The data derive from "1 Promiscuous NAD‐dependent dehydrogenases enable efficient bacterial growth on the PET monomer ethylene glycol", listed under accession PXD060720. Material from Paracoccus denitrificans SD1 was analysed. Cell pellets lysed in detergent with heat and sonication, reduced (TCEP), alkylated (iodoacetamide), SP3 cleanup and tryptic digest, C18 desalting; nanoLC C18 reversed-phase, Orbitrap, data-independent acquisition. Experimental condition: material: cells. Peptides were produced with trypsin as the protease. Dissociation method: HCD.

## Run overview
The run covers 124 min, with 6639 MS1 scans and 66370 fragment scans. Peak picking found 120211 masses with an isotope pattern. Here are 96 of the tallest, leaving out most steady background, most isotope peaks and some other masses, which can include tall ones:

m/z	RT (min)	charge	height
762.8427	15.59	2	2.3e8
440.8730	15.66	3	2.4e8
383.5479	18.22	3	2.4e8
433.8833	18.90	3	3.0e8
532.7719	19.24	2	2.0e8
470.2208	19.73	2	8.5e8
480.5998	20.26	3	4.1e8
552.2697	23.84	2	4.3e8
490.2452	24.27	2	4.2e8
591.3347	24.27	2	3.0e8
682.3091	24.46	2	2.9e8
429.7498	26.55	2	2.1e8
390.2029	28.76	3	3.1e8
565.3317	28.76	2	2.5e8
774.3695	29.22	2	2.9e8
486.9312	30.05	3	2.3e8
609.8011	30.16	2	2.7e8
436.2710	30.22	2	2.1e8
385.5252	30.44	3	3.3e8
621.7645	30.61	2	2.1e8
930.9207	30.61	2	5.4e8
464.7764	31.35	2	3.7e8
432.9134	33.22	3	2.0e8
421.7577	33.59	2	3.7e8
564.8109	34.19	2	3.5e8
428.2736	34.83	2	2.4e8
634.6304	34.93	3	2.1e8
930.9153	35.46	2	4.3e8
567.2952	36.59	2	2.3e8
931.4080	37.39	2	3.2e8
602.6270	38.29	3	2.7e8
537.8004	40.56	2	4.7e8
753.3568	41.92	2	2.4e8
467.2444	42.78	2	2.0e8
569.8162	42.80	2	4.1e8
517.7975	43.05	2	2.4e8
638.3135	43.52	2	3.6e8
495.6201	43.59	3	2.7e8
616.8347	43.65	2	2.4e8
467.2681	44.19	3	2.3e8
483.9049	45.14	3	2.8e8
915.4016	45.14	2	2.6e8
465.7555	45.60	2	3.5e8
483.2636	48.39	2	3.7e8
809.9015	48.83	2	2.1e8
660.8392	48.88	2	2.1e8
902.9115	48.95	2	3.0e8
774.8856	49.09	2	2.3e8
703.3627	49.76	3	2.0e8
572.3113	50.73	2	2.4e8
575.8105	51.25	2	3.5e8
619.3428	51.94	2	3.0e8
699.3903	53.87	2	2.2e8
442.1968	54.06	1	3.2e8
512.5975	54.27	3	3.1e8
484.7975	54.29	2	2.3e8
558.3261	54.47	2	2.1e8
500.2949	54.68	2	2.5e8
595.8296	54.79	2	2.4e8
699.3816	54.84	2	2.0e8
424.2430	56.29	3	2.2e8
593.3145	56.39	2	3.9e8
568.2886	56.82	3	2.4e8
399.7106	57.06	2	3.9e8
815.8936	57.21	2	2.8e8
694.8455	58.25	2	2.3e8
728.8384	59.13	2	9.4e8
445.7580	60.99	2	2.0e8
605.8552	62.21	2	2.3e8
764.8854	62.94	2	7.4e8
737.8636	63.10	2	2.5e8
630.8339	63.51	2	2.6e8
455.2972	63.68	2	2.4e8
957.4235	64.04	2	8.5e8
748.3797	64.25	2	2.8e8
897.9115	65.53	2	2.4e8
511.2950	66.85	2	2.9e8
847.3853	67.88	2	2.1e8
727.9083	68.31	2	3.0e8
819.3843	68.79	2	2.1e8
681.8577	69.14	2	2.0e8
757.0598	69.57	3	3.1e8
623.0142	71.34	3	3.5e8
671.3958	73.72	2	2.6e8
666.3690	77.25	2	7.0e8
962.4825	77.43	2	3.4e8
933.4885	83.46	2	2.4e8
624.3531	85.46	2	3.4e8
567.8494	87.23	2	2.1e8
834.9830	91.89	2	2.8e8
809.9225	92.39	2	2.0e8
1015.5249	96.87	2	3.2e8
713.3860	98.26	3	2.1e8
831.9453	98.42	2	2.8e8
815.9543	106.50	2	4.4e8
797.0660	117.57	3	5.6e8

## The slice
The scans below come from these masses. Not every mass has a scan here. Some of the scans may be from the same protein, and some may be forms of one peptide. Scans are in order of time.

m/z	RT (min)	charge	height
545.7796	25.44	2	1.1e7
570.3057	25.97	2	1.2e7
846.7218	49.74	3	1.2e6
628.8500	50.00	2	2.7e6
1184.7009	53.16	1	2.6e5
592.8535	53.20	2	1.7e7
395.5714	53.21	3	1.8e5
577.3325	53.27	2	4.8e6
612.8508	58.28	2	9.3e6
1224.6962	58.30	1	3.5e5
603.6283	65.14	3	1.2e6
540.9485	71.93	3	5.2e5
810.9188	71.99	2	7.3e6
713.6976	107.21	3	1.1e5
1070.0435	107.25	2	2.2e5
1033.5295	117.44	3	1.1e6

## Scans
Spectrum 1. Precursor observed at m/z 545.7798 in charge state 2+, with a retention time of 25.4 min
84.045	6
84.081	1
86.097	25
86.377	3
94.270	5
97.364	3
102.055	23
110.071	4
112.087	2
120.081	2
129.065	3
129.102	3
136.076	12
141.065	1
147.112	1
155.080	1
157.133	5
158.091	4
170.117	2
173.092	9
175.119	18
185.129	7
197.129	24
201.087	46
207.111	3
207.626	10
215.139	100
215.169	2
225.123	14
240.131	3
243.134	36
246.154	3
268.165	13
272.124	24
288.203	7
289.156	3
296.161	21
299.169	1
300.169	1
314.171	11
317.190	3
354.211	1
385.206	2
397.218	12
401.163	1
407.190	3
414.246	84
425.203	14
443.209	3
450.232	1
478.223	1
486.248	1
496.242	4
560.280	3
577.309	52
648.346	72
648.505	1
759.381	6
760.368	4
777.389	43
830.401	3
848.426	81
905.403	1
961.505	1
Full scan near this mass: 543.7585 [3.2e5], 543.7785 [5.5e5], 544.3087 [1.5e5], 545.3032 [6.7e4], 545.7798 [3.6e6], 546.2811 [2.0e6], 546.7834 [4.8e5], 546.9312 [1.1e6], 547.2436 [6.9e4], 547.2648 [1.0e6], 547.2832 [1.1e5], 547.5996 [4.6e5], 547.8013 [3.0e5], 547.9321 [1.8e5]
Proposed peptide: ELAEAYPAAR - near certain
Protein: Malonyl CoA-acyl carrier protein transacylase (Pden_1770, A1B2X3)
Peak assignments: 84.05 is imm. E-H2O, 86.10 is imm. L/I, 102.06 is a1, 112.09 is imm. R-NH3, 136.08 is imm. Y, 157.13 is internal LA-CO, 158.09 is y1-NH3, 173.09 is internal AE-CO, 175.12 is y1, 185.13 is internal LA, 201.09 is internal AE, 215.14 is a2, 225.12 is b2-H2O, 243.13 is b2, 246.15 is y2, 272.12 is internal AEA, 289.16 is y5^2, 296.16 is b3-H2O, 300.17 is y3-NH3, 314.17 is b3, 317.19 is y3, 385.21 is internal LAEA, 397.22 is y4-NH3, 414.25 is y4, 425.20 is b4-H2O, 443.21 is b4, 496.24 is b5-H2O, 560.28 is y5-NH3, 577.31 is y5, 648.35 is y6, 759.38 is y7-H2O, 760.37 is y7-NH3, 777.39 is y7, 848.43 is y8, 961.51 is y9

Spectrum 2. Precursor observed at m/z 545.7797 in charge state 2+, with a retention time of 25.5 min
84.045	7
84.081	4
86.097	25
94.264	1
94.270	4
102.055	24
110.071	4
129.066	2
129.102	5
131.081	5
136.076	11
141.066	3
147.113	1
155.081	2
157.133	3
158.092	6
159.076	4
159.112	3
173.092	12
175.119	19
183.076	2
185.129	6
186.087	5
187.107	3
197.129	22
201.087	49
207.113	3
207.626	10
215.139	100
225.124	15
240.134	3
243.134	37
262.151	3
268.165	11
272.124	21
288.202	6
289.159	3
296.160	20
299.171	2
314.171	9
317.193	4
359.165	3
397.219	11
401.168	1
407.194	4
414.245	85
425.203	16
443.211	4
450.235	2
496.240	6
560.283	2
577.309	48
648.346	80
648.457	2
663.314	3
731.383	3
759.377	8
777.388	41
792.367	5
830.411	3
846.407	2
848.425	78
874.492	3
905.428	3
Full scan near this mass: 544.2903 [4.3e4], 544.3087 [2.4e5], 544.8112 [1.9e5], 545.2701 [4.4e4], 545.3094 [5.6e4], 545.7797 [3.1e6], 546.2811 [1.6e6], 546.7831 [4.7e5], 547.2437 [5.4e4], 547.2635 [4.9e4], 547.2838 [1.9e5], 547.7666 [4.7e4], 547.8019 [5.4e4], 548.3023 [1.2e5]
The same precursor as scan 1 and at about the same time. Recurring here: that scan's y1, y3, y4, y5, y5^2, y6, y7 and y8.
Proposed peptide: ELAEAYPAAR - near certain
Protein: Malonyl CoA-acyl carrier protein transacylase (Pden_1770, A1B2X3)
Peak assignments: 84.05 is imm. E-H2O, 86.10 is imm. L/I, 102.06 is a1, 136.08 is imm. Y, 157.13 is internal LA-CO, 158.09 is y1-NH3, 173.09 is internal AE-CO, 175.12 is y1, 183.08 is internal AE-H2O, 185.13 is internal LA, 201.09 is internal AE, 215.14 is a2, 225.12 is b2-H2O, 240.13 is internal PAA, 243.13 is b2, 272.12 is internal AEA, 289.16 is y5^2, 296.16 is b3-H2O, 314.17 is b3, 317.19 is y3, 397.22 is y4-NH3, 414.25 is y4, 425.20 is b4-H2O, 443.21 is b4, 496.24 is b5-H2O, 560.28 is y5-NH3, 577.31 is y5, 648.35 is y6, 759.38 is y7-H2O, 777.39 is y7, 830.41 is y8-H2O, 848.43 is y8

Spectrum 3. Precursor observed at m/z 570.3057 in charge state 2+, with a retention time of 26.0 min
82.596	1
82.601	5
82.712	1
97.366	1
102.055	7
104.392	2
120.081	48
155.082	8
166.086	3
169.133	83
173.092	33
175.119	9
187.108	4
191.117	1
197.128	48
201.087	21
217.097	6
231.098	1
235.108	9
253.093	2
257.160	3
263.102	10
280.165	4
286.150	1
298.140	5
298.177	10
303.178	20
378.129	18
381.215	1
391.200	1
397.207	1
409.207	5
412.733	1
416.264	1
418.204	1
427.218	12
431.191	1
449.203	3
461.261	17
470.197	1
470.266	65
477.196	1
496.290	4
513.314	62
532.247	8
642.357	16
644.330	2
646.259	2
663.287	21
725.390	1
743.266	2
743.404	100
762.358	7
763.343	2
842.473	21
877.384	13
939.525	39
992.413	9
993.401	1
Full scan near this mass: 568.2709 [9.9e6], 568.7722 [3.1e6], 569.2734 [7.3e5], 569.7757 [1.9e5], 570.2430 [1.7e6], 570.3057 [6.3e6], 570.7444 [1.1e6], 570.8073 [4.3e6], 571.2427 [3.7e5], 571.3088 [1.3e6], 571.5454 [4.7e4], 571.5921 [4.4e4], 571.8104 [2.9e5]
Proposed peptide: AEPVTEPGAIR - near certain
Protein: Malonyl CoA-acyl carrier protein transacylase (Pden_1770, A1B2X3)
Peak assignments: 102.06 is imm. E, 155.08 is internal PG, 169.13 is internal PV-CO, 173.09 is a2, 175.12 is y1, 197.13 is internal PV, 201.09 is b2, 231.10 is internal TE, 257.16 is y5^2, 280.17 is internal PVT-H2O, 298.14 is b3, 298.18 is internal PVT, 397.21 is b4, 412.73 is y8-H2O^2, 416.26 is y4, 427.22 is internal EPVT, 461.26 is y9-H2O^2, 470.27 is y9^2, 496.29 is y5-NH3, 513.31 is y5, 642.36 is y6, 725.39 is y7-H2O, 743.40 is y7, 842.47 is y8, 939.53 is y9
Another precursor seems to contribute: FDDVMNDQR/2 at m/z 570.24, with 263.10 is b2, 303.18 is y2, 378.13 is b3, 418.20 is y3, 477.20 is b4, 532.25 is y4, 663.29 is y5, 762.36 is y6, 877.38 is y7, 992.41 is y8

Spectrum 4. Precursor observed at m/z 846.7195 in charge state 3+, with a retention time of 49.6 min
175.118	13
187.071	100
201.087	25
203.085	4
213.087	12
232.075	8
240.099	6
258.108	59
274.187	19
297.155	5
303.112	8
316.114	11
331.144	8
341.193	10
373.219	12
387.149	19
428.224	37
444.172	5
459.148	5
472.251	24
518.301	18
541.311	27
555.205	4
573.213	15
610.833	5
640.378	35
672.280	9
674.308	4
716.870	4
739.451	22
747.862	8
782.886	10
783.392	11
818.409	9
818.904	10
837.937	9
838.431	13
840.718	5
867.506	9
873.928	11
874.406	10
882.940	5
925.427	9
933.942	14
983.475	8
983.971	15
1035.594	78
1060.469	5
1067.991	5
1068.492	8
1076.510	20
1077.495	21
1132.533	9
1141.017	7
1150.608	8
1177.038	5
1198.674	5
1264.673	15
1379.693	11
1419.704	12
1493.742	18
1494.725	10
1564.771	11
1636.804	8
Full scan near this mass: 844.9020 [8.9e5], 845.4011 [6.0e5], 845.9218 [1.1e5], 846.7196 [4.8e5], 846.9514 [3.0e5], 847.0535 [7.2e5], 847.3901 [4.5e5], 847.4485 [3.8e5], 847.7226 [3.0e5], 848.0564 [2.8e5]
Proposed peptide: DAAEGEVCQAANDNDPAQVVISGHK - very likely
Protein: Malonyl CoA-acyl carrier protein transacylase (Pden_1770, A1B2X3)
Peak assignments: 187.07 is b2, 201.09 is internal AE, 203.09 is internal VC, 213.09 is internal DP, 232.08 is internal CQ, 240.10 is b3-H2O, 258.11 is b3, 297.16 is internal PAQ, 303.11 is internal CQA, 316.11 is internal EGE, 331.14 is internal VCQ, 341.19 is y3, 387.15 is b4, 428.22 is y4, 444.17 is b5, 459.15 is internal NDND, 518.30 is y10^2, 541.31 is y5, 555.21 is b6-H2O, 573.21 is b6, 640.38 is y6, 672.28 is b7, 739.45 is y7, 782.89 is y15^2, 783.39 is y15^2 M+1, 818.41 is y16^2, 818.90 is y16^2 M+1, 840.72 is p-H2O^3, 867.51 is y8, 873.93 is y17-NH3^2, 925.43 is y18-NH3^2, 933.94 is y18^2, 983.48 is y19^2, 983.97 is y19^2 M+1, 1035.59 is y10, 1067.99 is y21-NH3^2, 1068.49 is y21-NH3^2 M+1, 1076.51 is y21^2, 1141.02 is y22^2, 1264.67 is y12, 1379.69 is y13, 1493.74 is y14, 1564.77 is y15

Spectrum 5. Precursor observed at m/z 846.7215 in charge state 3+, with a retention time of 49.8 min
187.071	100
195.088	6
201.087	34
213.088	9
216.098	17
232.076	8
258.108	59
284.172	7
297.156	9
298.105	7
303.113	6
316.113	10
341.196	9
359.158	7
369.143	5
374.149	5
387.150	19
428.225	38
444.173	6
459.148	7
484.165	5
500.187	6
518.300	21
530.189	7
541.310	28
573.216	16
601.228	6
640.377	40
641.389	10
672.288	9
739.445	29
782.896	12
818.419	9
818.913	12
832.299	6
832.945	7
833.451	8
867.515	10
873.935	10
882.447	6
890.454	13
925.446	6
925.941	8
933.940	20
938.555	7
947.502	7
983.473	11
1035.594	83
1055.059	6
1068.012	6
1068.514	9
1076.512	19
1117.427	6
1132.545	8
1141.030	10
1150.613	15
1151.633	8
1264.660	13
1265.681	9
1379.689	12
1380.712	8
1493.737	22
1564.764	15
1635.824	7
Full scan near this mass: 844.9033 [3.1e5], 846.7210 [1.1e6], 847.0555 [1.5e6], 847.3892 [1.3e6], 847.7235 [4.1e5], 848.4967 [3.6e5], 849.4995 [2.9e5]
The same precursor as scan 4 and at about the same time. Shared peaks include scan 4's y14, y15, y15^2, y16^2, y18^2, y19^2, y21^2 and y22^2.
Proposed peptide: DAAEGEVCQAANDNDPAQVVISGHK - very likely
Protein: Malonyl CoA-acyl carrier protein transacylase (Pden_1770, A1B2X3)
Peak assignments: 187.07 is b2, 195.09 is internal GH, 201.09 is internal AE, 213.09 is internal DP, 232.08 is internal CQ, 258.11 is b3, 284.17 is y2, 297.16 is internal PAQ, 298.11 is internal EGE-H2O, 303.11 is internal CQA, 316.11 is internal EGE, 341.20 is y3, 359.16 is a4, 369.14 is b4-H2O, 374.15 is internal CQAA, 387.15 is b4, 428.23 is y4, 444.17 is b5, 459.15 is internal NDND, 518.30 is y10^2, 541.31 is y5, 573.22 is b6, 640.38 is y6, 672.29 is b7, 739.45 is y7, 782.90 is y15^2, 818.42 is y16^2, 867.52 is y8, 873.94 is y17-NH3^2, 882.45 is y17^2, 933.94 is y18^2, 983.47 is y19^2, 1035.59 is y10, 1076.51 is y21^2, 1141.03 is y22^2, 1150.61 is y11, 1264.66 is y12, 1379.69 is y13, 1493.74 is y14, 1564.76 is y15, 1635.82 is y16

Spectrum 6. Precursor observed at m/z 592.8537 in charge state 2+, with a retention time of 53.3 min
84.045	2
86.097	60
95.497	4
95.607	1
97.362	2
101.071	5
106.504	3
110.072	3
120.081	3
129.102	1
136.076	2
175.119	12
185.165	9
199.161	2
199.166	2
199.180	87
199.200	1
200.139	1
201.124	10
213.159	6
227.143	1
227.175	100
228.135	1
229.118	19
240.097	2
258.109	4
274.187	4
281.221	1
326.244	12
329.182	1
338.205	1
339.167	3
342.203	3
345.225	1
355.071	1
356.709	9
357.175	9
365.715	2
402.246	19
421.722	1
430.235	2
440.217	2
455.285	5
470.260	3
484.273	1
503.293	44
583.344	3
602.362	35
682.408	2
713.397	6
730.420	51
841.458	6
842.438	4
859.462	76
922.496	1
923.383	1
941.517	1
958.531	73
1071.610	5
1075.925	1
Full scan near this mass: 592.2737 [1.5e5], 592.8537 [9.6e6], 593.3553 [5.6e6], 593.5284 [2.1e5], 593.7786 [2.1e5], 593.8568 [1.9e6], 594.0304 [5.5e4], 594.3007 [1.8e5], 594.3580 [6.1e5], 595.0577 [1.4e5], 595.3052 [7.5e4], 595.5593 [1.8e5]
Proposed peptide: LLVEQVTGAVR - near certain
Protein: Malonyl CoA-acyl carrier protein transacylase (Pden_1770, A1B2X3)
Peak assignments: 84.05 is imm. E-H2O, 86.10 is imm. L/I, 101.07 is imm. Q, 175.12 is y1, 185.17 is internal LV-CO, 199.18 is a2, 200.14 is internal QV-CO, 201.12 is internal VT, 213.16 is internal LV, 227.18 is b2, 228.14 is internal QV, 229.12 is internal VE, 240.10 is internal EQ-H2O, 258.11 is internal EQ, 274.19 is y2, 326.24 is b3, 329.18 is internal QVT, 339.17 is internal VEQ-H2O, 342.20 is internal LVE, 345.23 is y3, 356.71 is y7-H2O^2, 357.18 is internal VEQ, 365.72 is y7^2, 402.25 is y4, 421.72 is y8-NH3^2, 430.24 is y8^2, 455.29 is b4, 470.26 is internal LVEQ, 503.29 is y5, 583.34 is b5, 602.36 is y6, 682.41 is b6, 713.40 is y7-NH3, 730.42 is y7, 841.46 is y8-H2O, 842.44 is y8-NH3, 859.46 is y8, 958.53 is y9, 1071.61 is y10

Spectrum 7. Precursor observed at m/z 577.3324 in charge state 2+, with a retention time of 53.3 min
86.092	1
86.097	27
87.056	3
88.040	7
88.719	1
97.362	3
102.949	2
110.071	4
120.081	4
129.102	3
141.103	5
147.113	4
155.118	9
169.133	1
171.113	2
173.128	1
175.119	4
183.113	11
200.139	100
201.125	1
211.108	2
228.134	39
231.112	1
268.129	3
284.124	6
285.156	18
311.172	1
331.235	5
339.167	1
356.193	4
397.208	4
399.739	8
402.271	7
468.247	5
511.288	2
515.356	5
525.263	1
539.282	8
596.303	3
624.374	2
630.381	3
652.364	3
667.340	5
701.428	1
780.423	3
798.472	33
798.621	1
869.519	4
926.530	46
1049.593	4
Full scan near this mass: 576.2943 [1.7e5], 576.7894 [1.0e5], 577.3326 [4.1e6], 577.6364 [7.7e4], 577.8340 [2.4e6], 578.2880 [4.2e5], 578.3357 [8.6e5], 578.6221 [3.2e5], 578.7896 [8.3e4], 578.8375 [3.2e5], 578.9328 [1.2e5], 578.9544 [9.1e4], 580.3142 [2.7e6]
Proposed peptide: NIGAPADIAALK - near certain
Protein: Malonyl CoA-acyl carrier protein transacylase (Pden_1770, A1B2X3)
Peak assignments: 86.10 is imm. L/I, 87.06 is a1, 88.04 is imm. D, 129.10 is y1-H2O, 147.11 is y1, 171.11 is internal IG, 200.14 is a2, 211.11 is b2-NH3, 228.13 is b2, 268.13 is b3-NH3, 284.12 is internal PAD, 285.16 is b3, 331.24 is y3, 339.17 is b4-NH3, 356.19 is b4, 397.21 is internal PADI, 399.74 is y8^2, 402.27 is y4, 468.25 is internal PADIA, 515.36 is y5, 539.28 is internal PADIAA, 630.38 is y6, 798.47 is y8, 926.53 is y10

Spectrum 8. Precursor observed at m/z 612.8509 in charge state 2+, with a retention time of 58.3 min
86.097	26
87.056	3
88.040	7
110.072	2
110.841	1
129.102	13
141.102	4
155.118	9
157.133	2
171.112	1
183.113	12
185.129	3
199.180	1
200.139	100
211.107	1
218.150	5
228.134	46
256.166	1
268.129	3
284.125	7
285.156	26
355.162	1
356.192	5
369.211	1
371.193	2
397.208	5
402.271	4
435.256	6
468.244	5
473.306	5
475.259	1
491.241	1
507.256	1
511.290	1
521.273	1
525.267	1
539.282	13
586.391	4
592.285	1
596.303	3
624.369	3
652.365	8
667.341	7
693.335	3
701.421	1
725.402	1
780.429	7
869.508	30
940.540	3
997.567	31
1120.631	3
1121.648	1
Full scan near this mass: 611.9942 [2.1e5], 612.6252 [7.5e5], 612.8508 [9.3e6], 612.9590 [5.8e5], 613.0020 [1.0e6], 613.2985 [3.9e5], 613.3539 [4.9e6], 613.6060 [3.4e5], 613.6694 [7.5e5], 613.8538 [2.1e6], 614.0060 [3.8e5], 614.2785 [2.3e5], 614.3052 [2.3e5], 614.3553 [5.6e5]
Relative to scan 7, the neutral mass is about 71.04 Da heavier. Shared peaks include scan 7's b2, b3 and b4. Moved by the same mass: scan 7's y1 to 218.15 (y2 here), y3 to 402.27 (y4 here), y4 to 473.31 (y5 here), y5 to 586.39 (y6 here), y6 to 701.42 (y7 here).
Proposed peptide: NIGAPADIAALKA - near certain
Protein: Malonyl CoA-acyl carrier protein transacylase (Pden_1770, A1B2X3)
Peak assignments: 86.10 is imm. L/I, 87.06 is a1, 88.04 is imm. D, 157.13 is internal IA-CO, 171.11 is internal IG, 185.13 is internal IA, 200.14 is a2, 211.11 is b2-NH3, 218.15 is y2, 228.13 is b2, 256.17 is internal IAA, 268.13 is b3-NH3, 284.13 is internal PAD, 285.16 is b3, 355.16 is internal APAD, 356.19 is b4, 371.19 is internal ADIA, 397.21 is internal PADI, 402.27 is y4, 435.26 is y9^2, 468.24 is internal PADIA, 473.31 is y5, 507.26 is b6-NH3, 539.28 is internal PADIAA, 586.39 is y6, 701.42 is y7, 869.51 is y9, 940.54 is y10, 997.57 is y11

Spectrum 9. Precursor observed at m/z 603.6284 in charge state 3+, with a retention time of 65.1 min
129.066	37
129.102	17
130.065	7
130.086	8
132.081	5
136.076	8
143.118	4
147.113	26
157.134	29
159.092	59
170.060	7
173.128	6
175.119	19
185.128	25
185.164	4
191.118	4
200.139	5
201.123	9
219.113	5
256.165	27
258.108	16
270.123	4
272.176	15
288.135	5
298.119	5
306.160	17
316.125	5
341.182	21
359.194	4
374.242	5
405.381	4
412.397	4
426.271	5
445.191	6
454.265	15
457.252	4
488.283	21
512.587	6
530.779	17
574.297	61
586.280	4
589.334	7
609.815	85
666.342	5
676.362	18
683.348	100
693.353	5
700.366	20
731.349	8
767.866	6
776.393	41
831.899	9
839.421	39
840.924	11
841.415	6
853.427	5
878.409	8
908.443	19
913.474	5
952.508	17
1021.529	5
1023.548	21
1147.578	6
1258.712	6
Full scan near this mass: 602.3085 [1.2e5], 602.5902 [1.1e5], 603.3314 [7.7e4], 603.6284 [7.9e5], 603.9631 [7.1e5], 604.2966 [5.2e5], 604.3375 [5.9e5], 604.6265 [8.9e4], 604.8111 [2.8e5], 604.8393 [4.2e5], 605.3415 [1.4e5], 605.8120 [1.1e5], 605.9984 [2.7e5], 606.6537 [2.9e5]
Proposed peptide: no reliable match

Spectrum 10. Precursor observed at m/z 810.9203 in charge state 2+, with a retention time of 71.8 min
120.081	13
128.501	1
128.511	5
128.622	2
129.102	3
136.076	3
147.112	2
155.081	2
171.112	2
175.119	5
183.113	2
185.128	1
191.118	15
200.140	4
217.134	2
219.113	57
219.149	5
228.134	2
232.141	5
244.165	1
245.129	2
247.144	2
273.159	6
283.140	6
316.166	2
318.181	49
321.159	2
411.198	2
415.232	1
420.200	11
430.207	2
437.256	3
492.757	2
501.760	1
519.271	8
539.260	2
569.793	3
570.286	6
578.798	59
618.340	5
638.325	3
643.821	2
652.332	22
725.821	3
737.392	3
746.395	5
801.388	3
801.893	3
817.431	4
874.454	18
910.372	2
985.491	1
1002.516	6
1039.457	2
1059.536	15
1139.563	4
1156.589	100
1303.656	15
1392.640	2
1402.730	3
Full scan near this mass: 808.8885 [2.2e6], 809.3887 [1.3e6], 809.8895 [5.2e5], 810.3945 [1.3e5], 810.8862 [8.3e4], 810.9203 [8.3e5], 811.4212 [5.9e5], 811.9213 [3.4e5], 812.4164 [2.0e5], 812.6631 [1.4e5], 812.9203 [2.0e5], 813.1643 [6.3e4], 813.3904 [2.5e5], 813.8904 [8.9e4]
Proposed peptide: AFVFPGQGAQVVGMGR - near certain
Protein: Malonyl CoA-acyl carrier protein transacylase (Pden_1770, A1B2X3)
Peak assignments: 120.08 is imm. F, 155.08 is internal PG, 175.12 is y1, 191.12 is a2, 200.14 is internal QV-CO, 217.13 is internal FP-CO, 219.11 is b2, 219.15 is internal FV-CO, 228.13 is internal QV, 232.14 is y2, 245.13 is internal FP, 247.14 is internal FV, 283.14 is internal PGQ, 318.18 is b3, 411.20 is internal PGQGA, 420.20 is y4, 430.21 is internal FPGQ, 501.76 is y10^2, 519.27 is y5, 539.26 is internal PGQGAQ, 570.29 is y12-NH3^2, 578.80 is y12^2, 618.34 is y6, 643.82 is y13-NH3^2, 652.33 is y13^2, 746.40 is y7, 817.43 is y8, 874.45 is y9, 985.49 is b10-H2O, 1002.52 is y10, 1059.54 is y11, 1139.56 is y12-NH3, 1156.59 is y12, 1303.66 is y13, 1402.73 is y14

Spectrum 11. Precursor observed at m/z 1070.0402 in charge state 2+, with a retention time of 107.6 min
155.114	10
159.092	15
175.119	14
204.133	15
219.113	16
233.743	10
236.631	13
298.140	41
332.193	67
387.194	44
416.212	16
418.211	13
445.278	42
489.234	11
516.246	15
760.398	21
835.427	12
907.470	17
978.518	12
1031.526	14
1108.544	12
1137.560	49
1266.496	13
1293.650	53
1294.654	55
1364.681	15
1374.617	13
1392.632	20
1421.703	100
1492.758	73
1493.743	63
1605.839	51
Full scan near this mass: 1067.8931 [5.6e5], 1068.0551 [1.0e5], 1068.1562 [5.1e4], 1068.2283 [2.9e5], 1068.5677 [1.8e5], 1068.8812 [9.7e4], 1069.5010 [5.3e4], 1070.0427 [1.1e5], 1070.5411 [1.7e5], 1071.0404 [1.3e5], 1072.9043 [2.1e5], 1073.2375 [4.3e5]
Proposed peptide: ESVAFLAGAGVTEFWEIGAGK - near certain
Protein: Malonyl CoA-acyl carrier protein transacylase (Pden_1770, A1B2X3)
Peak assignments: 159.09 is imm. W, 204.13 is y2, 219.11 is internal AF, 298.14 is b3-H2O, 332.19 is y4, 387.19 is b4, 445.28 is y5, 516.25 is b5-H2O, 760.40 is y7, 907.47 is y8, 1137.56 is y10, 1293.65 is y12, 1294.65 is y12 M+1, 1364.68 is y13, 1421.70 is y14, 1492.76 is y15, 1605.84 is y16

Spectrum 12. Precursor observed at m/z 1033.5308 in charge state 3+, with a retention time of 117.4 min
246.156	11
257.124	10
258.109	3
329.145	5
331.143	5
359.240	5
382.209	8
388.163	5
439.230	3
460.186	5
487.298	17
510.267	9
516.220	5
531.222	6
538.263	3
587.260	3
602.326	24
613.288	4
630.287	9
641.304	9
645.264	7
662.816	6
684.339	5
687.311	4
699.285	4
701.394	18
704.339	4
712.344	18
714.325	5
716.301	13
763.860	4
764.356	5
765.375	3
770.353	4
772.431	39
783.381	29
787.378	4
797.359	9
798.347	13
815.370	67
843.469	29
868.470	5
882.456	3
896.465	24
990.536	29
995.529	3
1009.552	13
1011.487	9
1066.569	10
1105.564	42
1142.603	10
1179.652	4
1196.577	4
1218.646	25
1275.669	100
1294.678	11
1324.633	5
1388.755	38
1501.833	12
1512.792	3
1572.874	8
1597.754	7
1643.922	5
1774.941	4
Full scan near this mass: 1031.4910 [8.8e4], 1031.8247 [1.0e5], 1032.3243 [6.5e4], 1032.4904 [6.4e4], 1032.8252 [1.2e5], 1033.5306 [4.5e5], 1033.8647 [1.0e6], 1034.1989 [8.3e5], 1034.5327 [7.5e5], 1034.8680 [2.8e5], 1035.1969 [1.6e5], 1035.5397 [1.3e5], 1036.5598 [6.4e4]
Proposed peptide: GQAMQEAVPVGQGAMAAILGLDFAAVDQIAR - near certain
Protein: Malonyl CoA-acyl carrier protein transacylase (Pden_1770, A1B2X3)
Peak assignments: 246.16 is y2, 257.12 is b3, 258.11 is internal QE, 329.15 is internal QEA, 331.14 is internal QAM, 359.24 is y3, 382.21 is internal PVGQ, 388.16 is b4, 439.23 is internal PVGQG, 460.19 is internal AMQE, 487.30 is y4, 510.27 is internal PVGQGA, 516.22 is b5, 602.33 is y5, 645.26 is b6, 701.39 is y6, 716.30 is b7, 772.43 is y7, 787.38 is a8, 797.36 is b8-H2O, 798.35 is b8-NH3, 815.37 is b8, 843.47 is y8, 990.54 is y9, 1011.49 is b10, 1105.56 is y10, 1142.60 is y23^2, 1196.58 is b12, 1218.65 is y11, 1275.67 is y12, 1324.63 is b14, 1388.76 is y13, 1501.83 is y14, 1572.87 is y15, 1597.75 is b17, 1643.92 is y16, 1774.94 is y17

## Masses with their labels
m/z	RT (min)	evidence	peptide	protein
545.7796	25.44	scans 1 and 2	ELAEAYPAAR	Malonyl CoA-acyl carrier protein transacylase (A1B2X3)
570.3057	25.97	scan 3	AEPVTEPGAIR	Malonyl CoA-acyl carrier protein transacylase (A1B2X3)
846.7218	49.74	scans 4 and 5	DAAEGEVCQAANDNDPAQVVISGHK	Malonyl CoA-acyl carrier protein transacylase (A1B2X3)
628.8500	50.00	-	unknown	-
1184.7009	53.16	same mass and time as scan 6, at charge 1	LLVEQVTGAVR	Malonyl CoA-acyl carrier protein transacylase (A1B2X3)
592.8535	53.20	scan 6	LLVEQVTGAVR	Malonyl CoA-acyl carrier protein transacylase (A1B2X3)
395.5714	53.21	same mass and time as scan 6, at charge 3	LLVEQVTGAVR	Malonyl CoA-acyl carrier protein transacylase (A1B2X3)
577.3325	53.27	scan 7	NIGAPADIAALK	Malonyl CoA-acyl carrier protein transacylase (A1B2X3)
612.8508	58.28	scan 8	NIGAPADIAALKA	Malonyl CoA-acyl carrier protein transacylase (A1B2X3)
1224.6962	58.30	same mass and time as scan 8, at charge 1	NIGAPADIAALKA	Malonyl CoA-acyl carrier protein transacylase (A1B2X3)
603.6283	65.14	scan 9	unknown	-
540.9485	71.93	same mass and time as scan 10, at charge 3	AFVFPGQGAQVVGMGR	Malonyl CoA-acyl carrier protein transacylase (A1B2X3)
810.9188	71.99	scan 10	AFVFPGQGAQVVGMGR	Malonyl CoA-acyl carrier protein transacylase (A1B2X3)
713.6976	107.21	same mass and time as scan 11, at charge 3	ESVAFLAGAGVTEFWEIGAGK	Malonyl CoA-acyl carrier protein transacylase (A1B2X3)
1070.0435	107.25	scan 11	ESVAFLAGAGVTEFWEIGAGK	Malonyl CoA-acyl carrier protein transacylase (A1B2X3)
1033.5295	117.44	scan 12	GQAMQEAVPVGQGAMAAILGLDFAAVDQIAR	Malonyl CoA-acyl carrier protein transacylase (A1B2X3)

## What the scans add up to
- Scans 1, 2, 3, 4, 5, 6, 7, 8, 10, 11 and 12: 9 peptides of Malonyl CoA-acyl carrier protein transacylase (Pden_1770, A1B2X3). These scans cover residues 3-28, 118-173, 234-244, 246-256, 259-279 and 296-308 of its 308 residues.